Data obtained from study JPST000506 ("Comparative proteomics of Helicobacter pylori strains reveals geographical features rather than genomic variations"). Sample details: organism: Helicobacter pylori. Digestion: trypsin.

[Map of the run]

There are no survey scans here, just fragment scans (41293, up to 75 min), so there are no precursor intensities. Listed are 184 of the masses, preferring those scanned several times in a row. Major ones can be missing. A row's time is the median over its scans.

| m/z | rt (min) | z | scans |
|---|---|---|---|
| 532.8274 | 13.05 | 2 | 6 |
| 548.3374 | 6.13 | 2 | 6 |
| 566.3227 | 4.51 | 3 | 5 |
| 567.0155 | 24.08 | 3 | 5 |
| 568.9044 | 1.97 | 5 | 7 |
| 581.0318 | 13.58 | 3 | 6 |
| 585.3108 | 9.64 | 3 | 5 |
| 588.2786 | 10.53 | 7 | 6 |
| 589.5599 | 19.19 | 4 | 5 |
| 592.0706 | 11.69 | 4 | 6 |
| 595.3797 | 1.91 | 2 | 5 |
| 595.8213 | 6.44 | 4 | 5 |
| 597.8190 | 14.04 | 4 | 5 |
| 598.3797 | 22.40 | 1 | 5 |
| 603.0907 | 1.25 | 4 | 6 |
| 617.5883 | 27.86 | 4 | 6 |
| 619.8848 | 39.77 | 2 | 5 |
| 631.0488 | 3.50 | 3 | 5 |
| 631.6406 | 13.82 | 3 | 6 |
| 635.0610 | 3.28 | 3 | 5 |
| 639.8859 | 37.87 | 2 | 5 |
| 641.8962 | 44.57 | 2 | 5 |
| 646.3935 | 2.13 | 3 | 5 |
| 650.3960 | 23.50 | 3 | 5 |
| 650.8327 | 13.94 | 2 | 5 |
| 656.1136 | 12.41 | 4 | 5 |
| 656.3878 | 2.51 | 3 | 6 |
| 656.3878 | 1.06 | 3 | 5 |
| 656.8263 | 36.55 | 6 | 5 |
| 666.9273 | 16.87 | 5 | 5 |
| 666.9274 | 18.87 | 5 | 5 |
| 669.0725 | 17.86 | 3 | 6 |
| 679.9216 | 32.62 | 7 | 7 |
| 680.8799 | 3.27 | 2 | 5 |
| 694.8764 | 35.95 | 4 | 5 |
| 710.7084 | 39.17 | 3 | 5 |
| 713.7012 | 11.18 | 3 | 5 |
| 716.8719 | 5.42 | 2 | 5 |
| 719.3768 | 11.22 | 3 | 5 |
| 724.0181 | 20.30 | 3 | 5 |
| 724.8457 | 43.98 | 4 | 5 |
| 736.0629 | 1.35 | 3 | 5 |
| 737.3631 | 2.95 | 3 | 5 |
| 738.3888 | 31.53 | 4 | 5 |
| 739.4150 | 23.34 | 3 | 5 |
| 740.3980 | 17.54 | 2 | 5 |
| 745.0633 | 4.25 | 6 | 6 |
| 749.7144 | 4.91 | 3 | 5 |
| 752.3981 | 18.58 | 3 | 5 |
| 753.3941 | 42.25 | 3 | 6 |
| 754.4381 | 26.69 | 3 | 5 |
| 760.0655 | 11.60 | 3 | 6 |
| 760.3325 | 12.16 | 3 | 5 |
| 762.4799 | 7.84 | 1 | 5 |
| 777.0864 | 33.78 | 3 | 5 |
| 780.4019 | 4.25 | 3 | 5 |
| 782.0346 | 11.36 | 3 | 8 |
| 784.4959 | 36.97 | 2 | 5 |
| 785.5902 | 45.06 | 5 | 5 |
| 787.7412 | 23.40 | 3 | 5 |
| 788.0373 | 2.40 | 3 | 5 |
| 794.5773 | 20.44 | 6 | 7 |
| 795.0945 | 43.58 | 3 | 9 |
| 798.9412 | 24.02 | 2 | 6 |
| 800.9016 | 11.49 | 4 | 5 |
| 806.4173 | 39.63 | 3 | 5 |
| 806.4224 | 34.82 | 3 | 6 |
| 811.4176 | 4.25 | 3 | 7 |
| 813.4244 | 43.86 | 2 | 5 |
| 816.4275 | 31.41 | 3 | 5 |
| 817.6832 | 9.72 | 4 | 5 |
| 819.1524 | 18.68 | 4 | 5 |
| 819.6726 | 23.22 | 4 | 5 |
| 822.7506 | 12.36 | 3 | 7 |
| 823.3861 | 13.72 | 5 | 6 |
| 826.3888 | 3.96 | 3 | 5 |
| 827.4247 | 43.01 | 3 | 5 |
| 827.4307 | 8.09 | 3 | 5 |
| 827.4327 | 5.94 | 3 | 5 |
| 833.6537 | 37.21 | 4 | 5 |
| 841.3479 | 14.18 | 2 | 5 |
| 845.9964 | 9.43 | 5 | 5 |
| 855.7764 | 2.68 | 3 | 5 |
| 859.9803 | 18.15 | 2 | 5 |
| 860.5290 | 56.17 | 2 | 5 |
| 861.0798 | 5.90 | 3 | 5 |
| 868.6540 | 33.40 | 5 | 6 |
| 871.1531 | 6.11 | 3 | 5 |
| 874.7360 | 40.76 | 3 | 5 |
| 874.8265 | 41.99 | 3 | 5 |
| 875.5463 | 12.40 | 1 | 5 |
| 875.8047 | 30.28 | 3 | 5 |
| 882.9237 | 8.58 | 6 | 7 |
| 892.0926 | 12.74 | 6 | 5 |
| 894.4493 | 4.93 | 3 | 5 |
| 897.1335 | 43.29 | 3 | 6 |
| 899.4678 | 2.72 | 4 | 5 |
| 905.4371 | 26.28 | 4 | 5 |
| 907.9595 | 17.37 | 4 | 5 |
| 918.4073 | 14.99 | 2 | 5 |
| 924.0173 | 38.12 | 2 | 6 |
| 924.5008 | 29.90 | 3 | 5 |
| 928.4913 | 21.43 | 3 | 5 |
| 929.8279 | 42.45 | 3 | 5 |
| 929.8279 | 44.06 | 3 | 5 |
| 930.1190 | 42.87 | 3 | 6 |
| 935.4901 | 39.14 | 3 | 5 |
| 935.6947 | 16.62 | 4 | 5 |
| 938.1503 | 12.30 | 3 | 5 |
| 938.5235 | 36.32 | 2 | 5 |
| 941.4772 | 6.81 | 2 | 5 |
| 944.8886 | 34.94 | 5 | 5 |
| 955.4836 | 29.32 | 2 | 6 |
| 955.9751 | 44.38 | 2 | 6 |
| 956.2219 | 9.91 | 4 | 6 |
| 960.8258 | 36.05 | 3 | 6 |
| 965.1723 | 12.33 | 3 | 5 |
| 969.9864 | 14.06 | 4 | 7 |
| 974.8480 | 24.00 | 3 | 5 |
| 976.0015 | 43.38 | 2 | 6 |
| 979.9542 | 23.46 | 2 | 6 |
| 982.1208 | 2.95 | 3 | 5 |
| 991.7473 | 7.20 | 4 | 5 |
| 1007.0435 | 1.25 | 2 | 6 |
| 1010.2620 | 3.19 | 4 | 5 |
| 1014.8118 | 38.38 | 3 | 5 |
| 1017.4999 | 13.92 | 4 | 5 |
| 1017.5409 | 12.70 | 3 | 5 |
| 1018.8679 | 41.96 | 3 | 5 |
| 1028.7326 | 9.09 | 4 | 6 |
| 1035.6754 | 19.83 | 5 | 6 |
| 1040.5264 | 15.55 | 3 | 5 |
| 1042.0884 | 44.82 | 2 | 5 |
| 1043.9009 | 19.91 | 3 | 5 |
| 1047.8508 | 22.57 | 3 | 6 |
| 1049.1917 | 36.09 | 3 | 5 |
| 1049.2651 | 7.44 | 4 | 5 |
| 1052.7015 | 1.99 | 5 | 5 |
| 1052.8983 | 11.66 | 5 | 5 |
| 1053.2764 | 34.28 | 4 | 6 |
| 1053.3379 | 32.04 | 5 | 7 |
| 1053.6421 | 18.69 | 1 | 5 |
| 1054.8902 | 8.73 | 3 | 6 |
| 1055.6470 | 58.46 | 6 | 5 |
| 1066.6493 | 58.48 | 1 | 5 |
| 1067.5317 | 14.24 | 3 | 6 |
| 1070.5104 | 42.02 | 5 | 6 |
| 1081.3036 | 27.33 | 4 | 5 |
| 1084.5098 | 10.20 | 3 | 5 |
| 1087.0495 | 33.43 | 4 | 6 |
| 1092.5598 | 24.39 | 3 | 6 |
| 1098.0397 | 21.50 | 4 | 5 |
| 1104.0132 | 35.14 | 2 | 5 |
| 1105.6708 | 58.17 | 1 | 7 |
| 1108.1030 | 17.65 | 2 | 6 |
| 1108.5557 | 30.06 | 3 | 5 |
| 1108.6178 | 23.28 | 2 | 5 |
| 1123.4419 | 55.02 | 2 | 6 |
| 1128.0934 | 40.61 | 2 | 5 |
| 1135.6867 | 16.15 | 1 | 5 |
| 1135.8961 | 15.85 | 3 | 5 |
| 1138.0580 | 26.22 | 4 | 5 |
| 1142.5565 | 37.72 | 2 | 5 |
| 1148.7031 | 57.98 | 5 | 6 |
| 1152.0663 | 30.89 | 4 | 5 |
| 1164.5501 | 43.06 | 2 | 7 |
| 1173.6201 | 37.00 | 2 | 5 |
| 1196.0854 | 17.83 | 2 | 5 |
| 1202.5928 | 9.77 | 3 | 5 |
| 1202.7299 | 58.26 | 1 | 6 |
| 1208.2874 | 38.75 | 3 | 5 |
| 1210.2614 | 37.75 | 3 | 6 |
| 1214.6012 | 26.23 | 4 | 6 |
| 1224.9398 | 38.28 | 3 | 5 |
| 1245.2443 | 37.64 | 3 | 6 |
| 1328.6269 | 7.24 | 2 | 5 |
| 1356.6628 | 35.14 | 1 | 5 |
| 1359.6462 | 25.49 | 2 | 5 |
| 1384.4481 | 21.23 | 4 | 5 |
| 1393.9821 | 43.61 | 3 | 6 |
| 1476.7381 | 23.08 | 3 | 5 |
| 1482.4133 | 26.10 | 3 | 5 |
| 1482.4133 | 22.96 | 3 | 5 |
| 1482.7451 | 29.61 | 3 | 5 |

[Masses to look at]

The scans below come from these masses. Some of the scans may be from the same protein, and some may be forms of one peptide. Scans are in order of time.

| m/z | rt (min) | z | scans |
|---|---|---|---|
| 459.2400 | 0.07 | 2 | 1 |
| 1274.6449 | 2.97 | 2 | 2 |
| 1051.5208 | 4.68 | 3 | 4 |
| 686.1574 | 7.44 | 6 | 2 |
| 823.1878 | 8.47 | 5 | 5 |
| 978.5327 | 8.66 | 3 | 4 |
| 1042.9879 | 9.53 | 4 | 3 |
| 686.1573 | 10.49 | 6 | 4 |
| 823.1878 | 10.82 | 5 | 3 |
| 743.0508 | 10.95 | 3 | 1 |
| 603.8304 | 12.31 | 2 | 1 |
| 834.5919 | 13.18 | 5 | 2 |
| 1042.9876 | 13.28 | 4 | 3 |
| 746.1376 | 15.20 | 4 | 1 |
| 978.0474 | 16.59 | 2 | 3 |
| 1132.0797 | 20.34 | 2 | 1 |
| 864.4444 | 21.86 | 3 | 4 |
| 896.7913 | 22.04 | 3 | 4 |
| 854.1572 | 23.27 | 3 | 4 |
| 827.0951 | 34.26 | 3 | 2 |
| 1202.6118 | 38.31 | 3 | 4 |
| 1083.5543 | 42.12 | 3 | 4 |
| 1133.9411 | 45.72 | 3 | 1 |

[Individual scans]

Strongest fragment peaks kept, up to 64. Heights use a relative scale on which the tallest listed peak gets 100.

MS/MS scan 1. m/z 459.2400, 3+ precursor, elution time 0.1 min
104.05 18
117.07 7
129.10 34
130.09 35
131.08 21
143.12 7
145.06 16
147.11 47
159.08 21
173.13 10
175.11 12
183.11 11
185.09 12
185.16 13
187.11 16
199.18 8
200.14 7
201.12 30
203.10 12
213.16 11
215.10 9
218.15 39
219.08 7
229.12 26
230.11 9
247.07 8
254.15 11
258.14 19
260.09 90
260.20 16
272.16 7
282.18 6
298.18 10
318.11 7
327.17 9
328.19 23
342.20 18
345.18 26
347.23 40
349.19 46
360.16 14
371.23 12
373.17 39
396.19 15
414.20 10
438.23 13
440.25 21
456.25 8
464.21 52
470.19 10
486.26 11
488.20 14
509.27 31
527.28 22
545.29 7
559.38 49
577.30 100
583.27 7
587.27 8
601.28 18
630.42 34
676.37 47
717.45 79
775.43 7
Proposed sequence: none found

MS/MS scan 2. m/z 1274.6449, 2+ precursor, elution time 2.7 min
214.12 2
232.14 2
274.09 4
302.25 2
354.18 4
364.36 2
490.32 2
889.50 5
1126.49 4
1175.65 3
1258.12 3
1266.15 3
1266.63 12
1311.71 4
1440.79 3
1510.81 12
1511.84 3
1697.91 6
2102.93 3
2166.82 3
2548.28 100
Proposed sequence: NVSAYSTESVAQHTLAC(cam)ALSLLGR
Probability: 60%
Fragment assignments: b2+ (214.12); y2+ (232.14); b4-H2O+ (354.18); y8+ (889.50); precursor-NH3++ (1266.15); y12+ (1311.71); y14+ (1510.81); precursor+ (2548.28)

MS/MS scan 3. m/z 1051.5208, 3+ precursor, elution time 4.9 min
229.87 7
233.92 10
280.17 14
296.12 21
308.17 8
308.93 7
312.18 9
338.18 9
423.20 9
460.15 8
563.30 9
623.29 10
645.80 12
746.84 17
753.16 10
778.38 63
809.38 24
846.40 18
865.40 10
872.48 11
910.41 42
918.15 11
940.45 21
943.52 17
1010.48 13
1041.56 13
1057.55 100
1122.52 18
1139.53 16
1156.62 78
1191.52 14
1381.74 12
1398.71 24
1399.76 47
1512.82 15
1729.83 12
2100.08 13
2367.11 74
Proposed sequence: (cam)-HIDNQISQESVDSMIEIVNANFSLVHR
Probability: 25%
Not ruled out: H(cam)IDNQISQESVDSMIEIVNANFSLVHR 15%
Fragment assignments (best match): a2+ (280.17); b2+ (308.17); y2+ (312.18); b3+ (423.20); b11-H2O++ (645.80); b13-H2O++ (746.84); b6+ (778.38); b7+ (865.40); y7+ (872.48); y8+ (943.52); y9+ (1057.55); b9+ (1122.52); y10+ (1156.62); b10-H2O+ (1191.52); y12-NH3+ (1381.74)

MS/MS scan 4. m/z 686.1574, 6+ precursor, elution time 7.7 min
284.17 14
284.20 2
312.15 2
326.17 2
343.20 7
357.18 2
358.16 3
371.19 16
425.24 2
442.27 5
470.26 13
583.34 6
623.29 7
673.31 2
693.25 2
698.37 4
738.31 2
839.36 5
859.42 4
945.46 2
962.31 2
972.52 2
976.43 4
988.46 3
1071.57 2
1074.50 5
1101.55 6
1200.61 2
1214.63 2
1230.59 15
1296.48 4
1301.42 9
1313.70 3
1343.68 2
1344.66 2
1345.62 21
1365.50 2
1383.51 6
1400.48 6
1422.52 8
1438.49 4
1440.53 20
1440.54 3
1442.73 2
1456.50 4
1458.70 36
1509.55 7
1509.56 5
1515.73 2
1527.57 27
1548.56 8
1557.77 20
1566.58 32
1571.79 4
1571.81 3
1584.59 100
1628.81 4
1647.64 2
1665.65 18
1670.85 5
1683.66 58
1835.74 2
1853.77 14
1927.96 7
Proposed sequence: GAEIVLDGVEYMVLELEDILGIVSSGSC(cam)C(cam)HTDNHDHK
Probability: 60%
Fragment assignments: y2+ (284.17); a4+ (343.20); b4+ (371.19); a5+ (442.27); b5+ (470.26); b6+ (583.34); b7+ (698.37); y16-H2O+ (1835.74); y16+ (1853.77)

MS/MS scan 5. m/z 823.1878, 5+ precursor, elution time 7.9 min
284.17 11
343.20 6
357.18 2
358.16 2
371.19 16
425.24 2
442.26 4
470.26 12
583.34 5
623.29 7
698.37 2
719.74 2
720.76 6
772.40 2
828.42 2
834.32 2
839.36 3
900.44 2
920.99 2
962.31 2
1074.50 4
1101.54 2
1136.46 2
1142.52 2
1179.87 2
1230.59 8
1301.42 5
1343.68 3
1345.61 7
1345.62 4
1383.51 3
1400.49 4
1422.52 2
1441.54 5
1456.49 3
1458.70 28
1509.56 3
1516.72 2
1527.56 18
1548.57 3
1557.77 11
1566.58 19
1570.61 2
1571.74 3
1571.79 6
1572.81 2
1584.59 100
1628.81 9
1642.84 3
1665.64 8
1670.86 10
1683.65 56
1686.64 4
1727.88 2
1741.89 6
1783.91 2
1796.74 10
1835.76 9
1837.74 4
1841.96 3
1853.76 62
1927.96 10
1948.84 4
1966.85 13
Proposed sequence: GAEIVLDGVEYMVLELEDILGIVSSGSC(cam)C(cam)HTDNHDHK
Probability: 40%
Not ruled out: GAEIVLDGTEYM(ox)VLELEDILGIVGVGSC(cam)C(cam)HTDNHDHK 15%
Fragment assignments (best match): y2+ (284.17); a4+ (343.20); LED internal (358.16); b4+ (371.19); a5+ (442.26); b5+ (470.26); b6+ (583.34); b7+ (698.37); y16-H2O+ (1835.76); y16+ (1853.76)

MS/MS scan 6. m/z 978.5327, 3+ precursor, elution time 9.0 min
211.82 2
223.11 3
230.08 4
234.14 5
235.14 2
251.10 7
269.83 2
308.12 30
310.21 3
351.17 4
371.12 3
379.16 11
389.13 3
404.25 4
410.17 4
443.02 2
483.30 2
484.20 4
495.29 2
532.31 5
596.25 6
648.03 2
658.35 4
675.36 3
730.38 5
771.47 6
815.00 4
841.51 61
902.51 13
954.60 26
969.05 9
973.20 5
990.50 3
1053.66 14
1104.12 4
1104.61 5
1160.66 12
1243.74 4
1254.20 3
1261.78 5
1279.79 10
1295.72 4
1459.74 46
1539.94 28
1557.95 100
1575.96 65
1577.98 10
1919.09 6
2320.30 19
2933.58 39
Proposed sequence: DNPTWLDKISGFYTNKVLPLVGGAISK
Probability: 90%
Fragment assignments: b2+ (230.08); y2+ (234.14); VLP internal (310.21); YTN internal (379.16); b4-H2O+ (410.17); PLVGGA internal (495.29); y6+ (532.31); b5-H2O+ (596.25); y15-H2O++ (771.47); y9+ (841.51); y10+ (954.60); b17++ (990.50); y11+ (1053.66); y21++ (1104.12); y22++ (1160.66); y24-NH3++ (1295.72); y22+ (2320.30); precursor+ (2933.58)

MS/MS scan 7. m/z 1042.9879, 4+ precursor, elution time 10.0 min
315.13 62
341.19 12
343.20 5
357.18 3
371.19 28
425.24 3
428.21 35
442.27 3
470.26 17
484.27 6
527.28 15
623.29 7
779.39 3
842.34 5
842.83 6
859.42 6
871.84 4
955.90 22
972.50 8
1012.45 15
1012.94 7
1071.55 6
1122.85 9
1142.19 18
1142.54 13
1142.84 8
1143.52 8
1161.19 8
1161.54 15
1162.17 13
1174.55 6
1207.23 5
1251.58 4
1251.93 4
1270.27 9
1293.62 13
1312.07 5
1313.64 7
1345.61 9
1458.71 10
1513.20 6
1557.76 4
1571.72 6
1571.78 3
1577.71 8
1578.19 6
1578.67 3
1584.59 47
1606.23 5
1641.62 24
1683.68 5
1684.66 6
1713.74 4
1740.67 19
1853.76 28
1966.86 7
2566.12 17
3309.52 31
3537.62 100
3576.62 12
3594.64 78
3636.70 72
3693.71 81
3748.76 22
Proposed sequence: (cam)-GAEIVLDGVEYMVLELEDILGIVSSGSC(cam)C(cam)HTDNHDHK
Probability: 35%
Fragment assignments: b3+ (315.13); b4+ (428.21); b5+ (527.28); y17++ (955.90); y18++ (1012.45); y23++ (1312.07); y14+ (1641.62); y15+ (1740.67); y16+ (1853.76)

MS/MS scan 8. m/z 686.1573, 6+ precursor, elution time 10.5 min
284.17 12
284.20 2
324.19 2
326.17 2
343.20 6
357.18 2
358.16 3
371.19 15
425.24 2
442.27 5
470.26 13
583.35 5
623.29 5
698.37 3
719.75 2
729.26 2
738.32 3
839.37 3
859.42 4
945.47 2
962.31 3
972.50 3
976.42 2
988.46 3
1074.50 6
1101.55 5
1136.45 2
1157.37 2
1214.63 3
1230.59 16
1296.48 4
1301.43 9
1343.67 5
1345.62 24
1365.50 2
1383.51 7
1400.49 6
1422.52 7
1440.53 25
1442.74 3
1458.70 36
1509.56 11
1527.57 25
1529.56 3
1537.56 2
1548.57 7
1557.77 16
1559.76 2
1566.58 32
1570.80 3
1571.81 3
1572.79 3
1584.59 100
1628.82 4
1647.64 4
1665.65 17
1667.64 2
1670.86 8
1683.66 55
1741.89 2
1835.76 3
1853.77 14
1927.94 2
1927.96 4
Proposed sequence: GAEIVLDGVEYMVLELEDILGIVSSGSC(cam)C(cam)HTDNHDHK
Probability: 55%
Fragment assignments: y2+ (284.17); a4+ (343.20); b4+ (371.19); a5+ (442.27); b5+ (470.26); b6+ (583.35); b7+ (698.37); y13-NH3+ (1537.56); y16-H2O+ (1835.76); y16+ (1853.77)

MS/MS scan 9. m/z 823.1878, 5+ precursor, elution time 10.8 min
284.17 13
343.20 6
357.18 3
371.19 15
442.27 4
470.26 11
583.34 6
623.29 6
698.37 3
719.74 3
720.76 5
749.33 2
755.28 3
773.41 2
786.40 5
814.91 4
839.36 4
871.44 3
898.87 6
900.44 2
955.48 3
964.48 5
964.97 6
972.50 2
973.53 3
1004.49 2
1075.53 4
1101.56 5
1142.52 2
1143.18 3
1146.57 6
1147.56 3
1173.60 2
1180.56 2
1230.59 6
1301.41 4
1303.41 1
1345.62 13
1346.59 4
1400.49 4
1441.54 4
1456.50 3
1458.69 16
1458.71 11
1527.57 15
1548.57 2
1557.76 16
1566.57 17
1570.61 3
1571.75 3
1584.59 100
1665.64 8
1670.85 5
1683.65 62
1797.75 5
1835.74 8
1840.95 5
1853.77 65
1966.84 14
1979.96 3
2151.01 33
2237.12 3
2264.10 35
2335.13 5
Proposed sequence: GAEIVLDGVEYMVLELEDILGIVSSGSC(cam)C(cam)HTDNHDHK
Probability: 60%
Fragment assignments: y2+ (284.17); a4+ (343.20); b4+ (371.19); a5+ (442.27); b5+ (470.26); b6+ (583.34); b7+ (698.37); b11+ (1146.57); y16-H2O+ (1835.74); y16+ (1853.77)

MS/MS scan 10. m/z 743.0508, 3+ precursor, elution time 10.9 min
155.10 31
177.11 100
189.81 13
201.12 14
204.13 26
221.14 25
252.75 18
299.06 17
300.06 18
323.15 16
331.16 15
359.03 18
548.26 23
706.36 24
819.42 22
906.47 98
Proposed sequence: GFEAM(ox)STLIELLSLC(cam)QTLKG
Probability: 60%
Fragment assignments: y4-NH3++ (201.12); y2+ (204.13); y6+ (706.36); y8+ (906.47)

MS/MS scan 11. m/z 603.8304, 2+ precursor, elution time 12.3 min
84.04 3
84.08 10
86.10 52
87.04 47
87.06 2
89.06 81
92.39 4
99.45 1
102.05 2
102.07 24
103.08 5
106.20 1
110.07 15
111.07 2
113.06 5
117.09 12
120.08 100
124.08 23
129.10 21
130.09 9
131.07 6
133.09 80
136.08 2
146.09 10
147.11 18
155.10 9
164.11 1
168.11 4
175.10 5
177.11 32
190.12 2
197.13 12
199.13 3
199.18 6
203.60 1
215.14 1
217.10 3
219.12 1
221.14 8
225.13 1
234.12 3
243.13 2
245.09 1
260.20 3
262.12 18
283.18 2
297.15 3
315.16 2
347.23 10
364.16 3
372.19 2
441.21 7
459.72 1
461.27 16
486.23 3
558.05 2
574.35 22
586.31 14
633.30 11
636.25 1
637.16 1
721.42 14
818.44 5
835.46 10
Proposed sequence: (pyro)-QLFNFLNSIK
Probability: 99%
Fragment assignments: a1+ (84.04); imm(K-NH3) (84.08); imm(L/I) (86.10); imm(N) (87.06); imm(F) (120.08); y1-H2O+ (129.10); y1-NH3+ (130.09); y1+ (147.11); a2+ (197.13); b2+ (225.13); y2+ (260.20); LNS-H2O internal (297.15); LNS internal (315.16); y3+ (347.23); b3+ (372.19); y4+ (461.27); b4+ (486.23); y5+ (574.35); b5+ (633.30); y6+ (721.42); y7-NH3+ (818.44); y7+ (835.46)

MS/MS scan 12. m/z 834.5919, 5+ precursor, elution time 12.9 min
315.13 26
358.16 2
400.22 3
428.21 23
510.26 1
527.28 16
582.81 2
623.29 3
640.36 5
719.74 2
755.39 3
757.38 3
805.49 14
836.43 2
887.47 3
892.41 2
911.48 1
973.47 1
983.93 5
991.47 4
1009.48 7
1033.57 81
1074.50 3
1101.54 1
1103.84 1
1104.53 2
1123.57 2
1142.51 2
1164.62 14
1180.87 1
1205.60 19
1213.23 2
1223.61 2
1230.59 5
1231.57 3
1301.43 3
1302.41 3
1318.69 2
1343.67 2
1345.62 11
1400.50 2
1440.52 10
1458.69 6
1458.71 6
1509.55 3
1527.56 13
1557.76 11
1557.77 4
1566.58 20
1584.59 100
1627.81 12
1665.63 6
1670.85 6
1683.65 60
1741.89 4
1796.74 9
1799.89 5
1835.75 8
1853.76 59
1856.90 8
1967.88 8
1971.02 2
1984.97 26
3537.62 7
Proposed sequence: (cam)-GAEIVLDGVEYMVLELEDILGIVSSGSC(cam)C(cam)HTDNHDHK
Probability: 30%
Not ruled out: GAE(cam)IVLDGVEYMVLELEDILGIVSSGSC(cam)C(cam)HTDNHDHK 5%
Fragment assignments (best match): b3+ (315.13); LED internal (358.16); a4+ (400.22); b4+ (428.21); b5+ (527.28); b6+ (640.36); b7+ (755.39); b9+ (911.48); y16-H2O+ (1835.75); y16+ (1853.76)

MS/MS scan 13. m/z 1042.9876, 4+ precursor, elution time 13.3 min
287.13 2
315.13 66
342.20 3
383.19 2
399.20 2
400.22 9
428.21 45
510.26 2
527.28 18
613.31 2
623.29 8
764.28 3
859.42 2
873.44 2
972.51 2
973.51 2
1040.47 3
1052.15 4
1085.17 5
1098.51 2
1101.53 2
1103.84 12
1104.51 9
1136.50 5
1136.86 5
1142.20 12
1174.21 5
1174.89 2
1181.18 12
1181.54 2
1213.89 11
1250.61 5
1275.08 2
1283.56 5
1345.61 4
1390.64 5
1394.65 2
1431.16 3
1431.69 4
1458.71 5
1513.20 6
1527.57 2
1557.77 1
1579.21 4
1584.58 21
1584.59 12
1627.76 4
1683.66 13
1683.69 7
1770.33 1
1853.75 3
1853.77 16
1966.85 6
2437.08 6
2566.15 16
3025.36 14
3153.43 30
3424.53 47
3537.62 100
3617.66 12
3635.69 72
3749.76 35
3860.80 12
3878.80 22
Proposed sequence: (cam)-GAEIVLDGVEYMVLELEDILGIVSSGSC(cam)C(cam)HTDNHDHK
Probability: 30%
Not ruled out: GAE(cam)IVLDGVEYMVLELEDILGIVSSGSC(cam)C(cam)HTDNHDHK 5%
Fragment assignments (best match): a3+ (287.13); b3+ (315.13); y3+ (399.20); a4+ (400.22); b4+ (428.21); b5+ (527.28); y16+ (1853.77)

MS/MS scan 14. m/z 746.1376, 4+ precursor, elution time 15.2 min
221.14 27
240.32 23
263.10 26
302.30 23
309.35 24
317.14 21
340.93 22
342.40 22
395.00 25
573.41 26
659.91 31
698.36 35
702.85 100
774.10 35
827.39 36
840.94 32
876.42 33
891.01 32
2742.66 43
Proposed sequence: YNLNLEEIQAIYLYITSLEHKEER
Probability: 60%
Fragment assignments: y5+ (698.36); y11++ (702.85); y6+ (827.39); y13++ (840.94); b7+ (876.42)

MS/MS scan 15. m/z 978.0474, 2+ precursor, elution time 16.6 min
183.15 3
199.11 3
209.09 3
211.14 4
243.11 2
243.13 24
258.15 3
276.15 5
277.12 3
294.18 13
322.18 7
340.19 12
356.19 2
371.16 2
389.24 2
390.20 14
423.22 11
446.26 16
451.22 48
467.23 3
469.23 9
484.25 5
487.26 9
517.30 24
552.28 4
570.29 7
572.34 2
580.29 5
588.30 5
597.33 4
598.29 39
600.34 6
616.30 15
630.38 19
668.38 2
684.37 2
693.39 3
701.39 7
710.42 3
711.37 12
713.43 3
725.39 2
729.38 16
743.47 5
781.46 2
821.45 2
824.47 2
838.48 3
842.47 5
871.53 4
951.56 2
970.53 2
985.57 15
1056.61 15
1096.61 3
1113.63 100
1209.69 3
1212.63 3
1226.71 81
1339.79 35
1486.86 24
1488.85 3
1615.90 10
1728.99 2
Proposed sequence: EPLEFIIGANQIIAGLEK
Probability: 99%
Fragment assignments: PL-CO internal (183.15); a2+ (199.11); b2-H2O+ (209.09); PL internal (211.14); NQ internal (243.11); LE internal (243.13); y2-H2O+ (258.15); y2+ (276.15); EF internal (277.12); b3-H2O+ (322.18); b3+ (340.19); NQI internal (356.19); y3+ (389.24); LEF internal (390.20); y4+ (446.26); b4-H2O+ (451.22); b4+ (469.23); PLEF internal (487.26); y5+ (517.30); a5+ (588.30); b5-H2O+ (598.29); PLEFI internal (600.34); b5+ (616.30); y6+ (630.38); a6+ (701.39); b6-H2O+ (711.37); b6+ (729.38); y7+ (743.47); b7-H2O+ (824.47); b7+ (842.47); y8+ (871.53); b9+ (970.53); y9+ (985.57); y10+ (1056.61); y11-NH3+ (1096.61); y11+ (1113.63); y12-NH3+ (1209.69); b11+ (1212.63); y12+ (1226.71); y13+ (1339.79); y14+ (1486.86); y15+ (1615.90); y16+ (1728.99)

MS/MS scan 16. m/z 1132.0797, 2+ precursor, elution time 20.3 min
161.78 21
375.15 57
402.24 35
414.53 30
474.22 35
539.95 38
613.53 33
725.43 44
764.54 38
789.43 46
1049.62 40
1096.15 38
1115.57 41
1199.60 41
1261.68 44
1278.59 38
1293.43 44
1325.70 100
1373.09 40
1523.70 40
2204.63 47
Proposed sequence: SDTAVIGFFPIYYPWM(ox)IVK
Probability: 90%
Fragment assignments: b4+ (375.15); b5+ (474.22); y6-CH4SO+ (725.43); y6+ (789.43); y8+ (1115.57); y10+ (1325.70)

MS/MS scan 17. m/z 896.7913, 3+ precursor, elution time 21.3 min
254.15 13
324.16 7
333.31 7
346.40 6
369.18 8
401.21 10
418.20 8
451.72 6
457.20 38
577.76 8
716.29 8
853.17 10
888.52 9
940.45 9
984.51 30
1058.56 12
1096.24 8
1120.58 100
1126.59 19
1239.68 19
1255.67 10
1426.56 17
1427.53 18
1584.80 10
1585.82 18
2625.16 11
Proposed sequence: AMEEIFQAAISLEGTLSGEHGIGLSK
Probability: 60%
Fragment assignments: y10+ (984.51); y13+ (1255.67); y16+ (1584.80)

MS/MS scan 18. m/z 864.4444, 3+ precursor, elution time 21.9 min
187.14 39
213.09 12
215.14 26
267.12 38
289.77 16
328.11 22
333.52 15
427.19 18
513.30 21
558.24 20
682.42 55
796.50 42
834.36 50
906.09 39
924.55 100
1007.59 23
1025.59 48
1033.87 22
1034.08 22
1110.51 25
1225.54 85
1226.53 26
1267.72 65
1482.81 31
Proposed sequence: RLGLEILETLEVDYLEFC(cam)NHK
Probability: 90%
Fragment assignments: TL-CO internal (187.14); TL internal (215.14); b9++ (513.30); y4+ (558.24); b6+ (682.42); y6+ (834.36); b8+ (924.55); b9-H2O+ (1007.59); b9+ (1025.59); y8+ (1110.51); y9+ (1225.54); b11+ (1267.72)

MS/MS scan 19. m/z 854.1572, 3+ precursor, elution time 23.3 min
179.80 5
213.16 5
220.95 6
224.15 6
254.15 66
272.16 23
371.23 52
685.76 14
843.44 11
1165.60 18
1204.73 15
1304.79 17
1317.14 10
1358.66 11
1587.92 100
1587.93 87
Proposed sequence: ASLVIWTTTPWTLYANVAIALKK
Probability: 60%
Fragment assignments: LV internal (213.16); b3-H2O+ (254.15); b3+ (272.16); b4+ (371.23); y12+ (1304.79); y14+ (1587.92)

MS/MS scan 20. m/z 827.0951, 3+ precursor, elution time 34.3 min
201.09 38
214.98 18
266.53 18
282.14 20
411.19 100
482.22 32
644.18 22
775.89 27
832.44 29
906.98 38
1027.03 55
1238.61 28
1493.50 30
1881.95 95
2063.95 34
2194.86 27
Proposed sequence: EVAQAVAFLLSDHSSYITGETLK
Probability: 60%
Fragment assignments: b3-H2O+ (282.14); b4-NH3+ (411.19); b5-NH3+ (482.22); y14++ (775.89); y15++ (832.44); y17+ (1881.95)

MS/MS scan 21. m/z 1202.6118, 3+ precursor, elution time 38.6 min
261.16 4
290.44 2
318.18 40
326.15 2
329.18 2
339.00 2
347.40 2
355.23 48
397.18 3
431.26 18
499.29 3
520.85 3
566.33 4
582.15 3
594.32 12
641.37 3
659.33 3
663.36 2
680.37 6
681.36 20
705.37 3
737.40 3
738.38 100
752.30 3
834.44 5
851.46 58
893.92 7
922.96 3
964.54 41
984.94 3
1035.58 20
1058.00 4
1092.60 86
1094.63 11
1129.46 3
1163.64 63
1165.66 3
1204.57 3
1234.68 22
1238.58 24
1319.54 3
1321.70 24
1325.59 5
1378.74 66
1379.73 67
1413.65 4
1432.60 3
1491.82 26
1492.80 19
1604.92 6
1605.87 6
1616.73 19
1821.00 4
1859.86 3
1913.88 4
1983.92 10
Proposed sequence: LIQPNNGGGGSNESSGFGLGSAILGSAAGAILGSYIGNK
Probability: 99%
Fragment assignments: y2+ (261.16); y3+ (318.18); PNN internal (326.15); LGSA internal (329.18); b3+ (355.23); y4+ (431.26); b5+ (566.33); y5+ (594.32); b6-NH3+ (663.36); b6+ (680.37); y6+ (681.36); b7+ (737.40); y7+ (738.38); y8-NH3+ (834.44); y8+ (851.46); y9+ (964.54); y10+ (1035.58); y11+ (1092.60); y12+ (1163.64); y13+ (1234.68); b13+ (1238.58); y14+ (1321.70); b14+ (1325.59); y15+ (1378.74); y16+ (1491.82); y17+ (1604.92); b17+ (1616.73); b21-NH3+ (1913.88); b22-H2O+ (1983.92)

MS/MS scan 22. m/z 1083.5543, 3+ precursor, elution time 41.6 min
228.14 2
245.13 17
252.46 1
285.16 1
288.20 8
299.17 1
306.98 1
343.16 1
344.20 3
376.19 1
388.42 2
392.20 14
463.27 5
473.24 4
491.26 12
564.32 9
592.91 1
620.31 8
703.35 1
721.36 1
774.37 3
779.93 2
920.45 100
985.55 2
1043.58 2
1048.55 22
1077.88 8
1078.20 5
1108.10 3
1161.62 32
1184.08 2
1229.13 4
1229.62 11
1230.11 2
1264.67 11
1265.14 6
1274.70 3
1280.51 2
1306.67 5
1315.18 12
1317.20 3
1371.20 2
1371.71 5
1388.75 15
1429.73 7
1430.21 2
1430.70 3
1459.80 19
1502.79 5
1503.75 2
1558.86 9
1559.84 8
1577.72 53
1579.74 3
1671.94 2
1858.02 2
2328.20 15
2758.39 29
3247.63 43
Proposed sequence: FPFVETAENEDLNAIVANILKPSGDFEIR
Probability: 99%
Fragment assignments: LN internal (228.14); b2+ (245.13); y2+ (288.20); LNA internal (299.17); DLN internal (343.16); PFV internal (344.20); FVE internal (376.19); b3+ (392.20); PFVE internal (473.24); b4+ (491.26); y4+ (564.32); b5+ (620.31); b6-H2O+ (703.35); b6+ (721.36); y14++ (779.93); y8+ (920.45); y18++ (985.55); y9+ (1048.55); precursor-NH3+++ (1077.88); y10+ (1161.62); y22++ (1229.13); y23++ (1264.67); y11+ (1274.70); y24-NH3++ (1306.67); y24++ (1315.18); y25-NH3++ (1371.20); y12-NH3+ (1371.71); y12+ (1388.75); y13+ (1459.80); y27++ (1502.79); y14+ (1558.86); b14+ (1577.72); y15+ (1671.94); y21+ (2328.20); y25+ (2758.39)

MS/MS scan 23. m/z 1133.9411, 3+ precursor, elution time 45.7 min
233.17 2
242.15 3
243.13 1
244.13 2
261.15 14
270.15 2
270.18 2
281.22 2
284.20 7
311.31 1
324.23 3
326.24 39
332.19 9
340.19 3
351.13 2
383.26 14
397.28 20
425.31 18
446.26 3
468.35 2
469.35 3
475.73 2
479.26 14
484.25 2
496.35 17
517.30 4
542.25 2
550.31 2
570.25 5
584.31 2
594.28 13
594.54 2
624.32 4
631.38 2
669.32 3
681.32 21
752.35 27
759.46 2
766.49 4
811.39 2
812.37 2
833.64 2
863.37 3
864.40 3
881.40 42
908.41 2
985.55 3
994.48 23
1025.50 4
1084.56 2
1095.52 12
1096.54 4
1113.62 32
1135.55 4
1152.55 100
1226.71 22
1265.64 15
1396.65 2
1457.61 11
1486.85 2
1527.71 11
Proposed sequence: EQGSSVVLDSNISKEPLEFIIGANQIIAGLEK at M+1
Probability: 60%
Fragment assignments: y4+ (446.26); y5+ (517.30); b6-H2O+ (570.25); b7-H2O+ (669.32); y9+ (985.55); y11+ (1113.62); y12+ (1226.71); y14+ (1486.85)

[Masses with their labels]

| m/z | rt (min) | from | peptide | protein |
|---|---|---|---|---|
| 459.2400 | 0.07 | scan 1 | unlabelled | - |
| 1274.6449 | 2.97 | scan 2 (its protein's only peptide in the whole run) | NVSAYSTESVAQHTLAC(cam)ALSLLGR (uncertain) | D-2-hydroxyacid dehydrogenase (A0ABD7CAA1), if the peptide is right (rests on one peptide) |
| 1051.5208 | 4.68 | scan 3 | (cam)-HIDNQISQESVDSMIEIVNANFSLVHR (only a guess) | M3 family oligoendopeptidase (A0A7K1NZH6), if the peptide is right |
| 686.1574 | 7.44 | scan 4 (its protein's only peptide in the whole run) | GAEIVLDGVEYMVLELEDILGIVSSGSC(cam)C(cam)HTDNHDHK (uncertain) | a variant or close relative of groES, if the peptide is right (rests on one peptide) |
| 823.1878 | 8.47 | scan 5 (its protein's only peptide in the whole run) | GAEIVLDGVEYMVLELEDILGIVSSGSC(cam)C(cam)HTDNHDHK (only a guess) | a variant or close relative of groES, if the peptide is right (rests on one peptide) |
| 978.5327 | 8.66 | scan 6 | DNPTWLDKISGFYTNKVLPLVGGAISK | menG |
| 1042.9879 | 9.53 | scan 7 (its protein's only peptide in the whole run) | (cam)-GAEIVLDGVEYMVLELEDILGIVSSGSC(cam)C(cam)HTDNHDHK (only a guess) | a variant or close relative of groES, if the peptide is right (rests on one peptide) |
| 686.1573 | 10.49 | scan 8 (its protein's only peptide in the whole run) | GAEIVLDGVEYMVLELEDILGIVSSGSC(cam)C(cam)HTDNHDHK (uncertain) | a variant or close relative of groES, if the peptide is right (rests on one peptide) |
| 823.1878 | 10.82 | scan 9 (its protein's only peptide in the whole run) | GAEIVLDGVEYMVLELEDILGIVSSGSC(cam)C(cam)HTDNHDHK (uncertain) | a variant or close relative of groES, if the peptide is right (rests on one peptide) |
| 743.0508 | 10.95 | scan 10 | GFEAM(ox)STLIELLSLC(cam)QTLKG (uncertain) | ribH, if the peptide is right |
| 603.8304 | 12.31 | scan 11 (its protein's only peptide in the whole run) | (pyro)-QLFNFLNSIK | Uncharacterized protein (A0A7K1P302) (rests on one peptide) |
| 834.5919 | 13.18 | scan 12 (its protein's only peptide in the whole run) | (cam)-GAEIVLDGVEYMVLELEDILGIVSSGSC(cam)C(cam)HTDNHDHK (only a guess) | a variant or close relative of groES, if the peptide is right (rests on one peptide) |
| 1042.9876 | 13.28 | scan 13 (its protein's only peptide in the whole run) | (cam)-GAEIVLDGVEYMVLELEDILGIVSSGSC(cam)C(cam)HTDNHDHK (only a guess) | a variant or close relative of groES, if the peptide is right (rests on one peptide) |
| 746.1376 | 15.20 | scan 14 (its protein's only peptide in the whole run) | YNLNLEEIQAIYLYITSLEHKEER (uncertain) | Cytochrome C oxidase subunit III (A0A2A6TJA9), if the peptide is right (rests on one peptide) |
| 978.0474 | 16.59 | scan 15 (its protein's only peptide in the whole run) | EPLEFIIGANQIIAGLEK | Peptidyl-prolyl cis-trans isomerase (A0ABD7CCZ6) (rests on one peptide) |
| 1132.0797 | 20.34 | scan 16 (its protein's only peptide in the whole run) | SDTAVIGFFPIYYPWM(ox)IVK | Uncharacterized protein (A0A024CB26) (rests on one peptide) |
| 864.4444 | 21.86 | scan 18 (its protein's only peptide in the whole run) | RLGLEILETLEVDYLEFC(cam)NHK | a variant or close relative of panC (rests on one peptide) |
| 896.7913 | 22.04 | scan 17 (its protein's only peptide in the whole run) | AMEEIFQAAISLEGTLSGEHGIGLSK (uncertain) | Glycolate oxidase subunit GlcD (A0A4Y4XIH6), if the peptide is right (rests on one peptide) |
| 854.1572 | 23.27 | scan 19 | ASLVIWTTTPWTLYANVAIALKK (uncertain) | ileS, if the peptide is right |
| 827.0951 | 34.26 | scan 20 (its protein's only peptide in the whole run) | EVAQAVAFLLSDHSSYITGETLK (uncertain) | a variant or close relative of fabG, if the peptide is right (rests on one peptide) |
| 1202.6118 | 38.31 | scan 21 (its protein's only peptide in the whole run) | LIQPNNGGGGSNESSGFGLGSAILGSAAGAILGSYIGNK | a variant or close relative of HP_0232 (rests on one peptide) |
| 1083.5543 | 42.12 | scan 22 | FPFVETAENEDLNAIVANILKPSGDFEIR | secF |
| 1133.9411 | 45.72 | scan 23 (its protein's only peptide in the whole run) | EQGSSVVLDSNISKEPLEFIIGANQIIAGLEK at M+1 (uncertain) | Peptidyl-prolyl cis-trans isomerase (A0ABD7CCZ6), if the peptide is right (rests on one peptide) |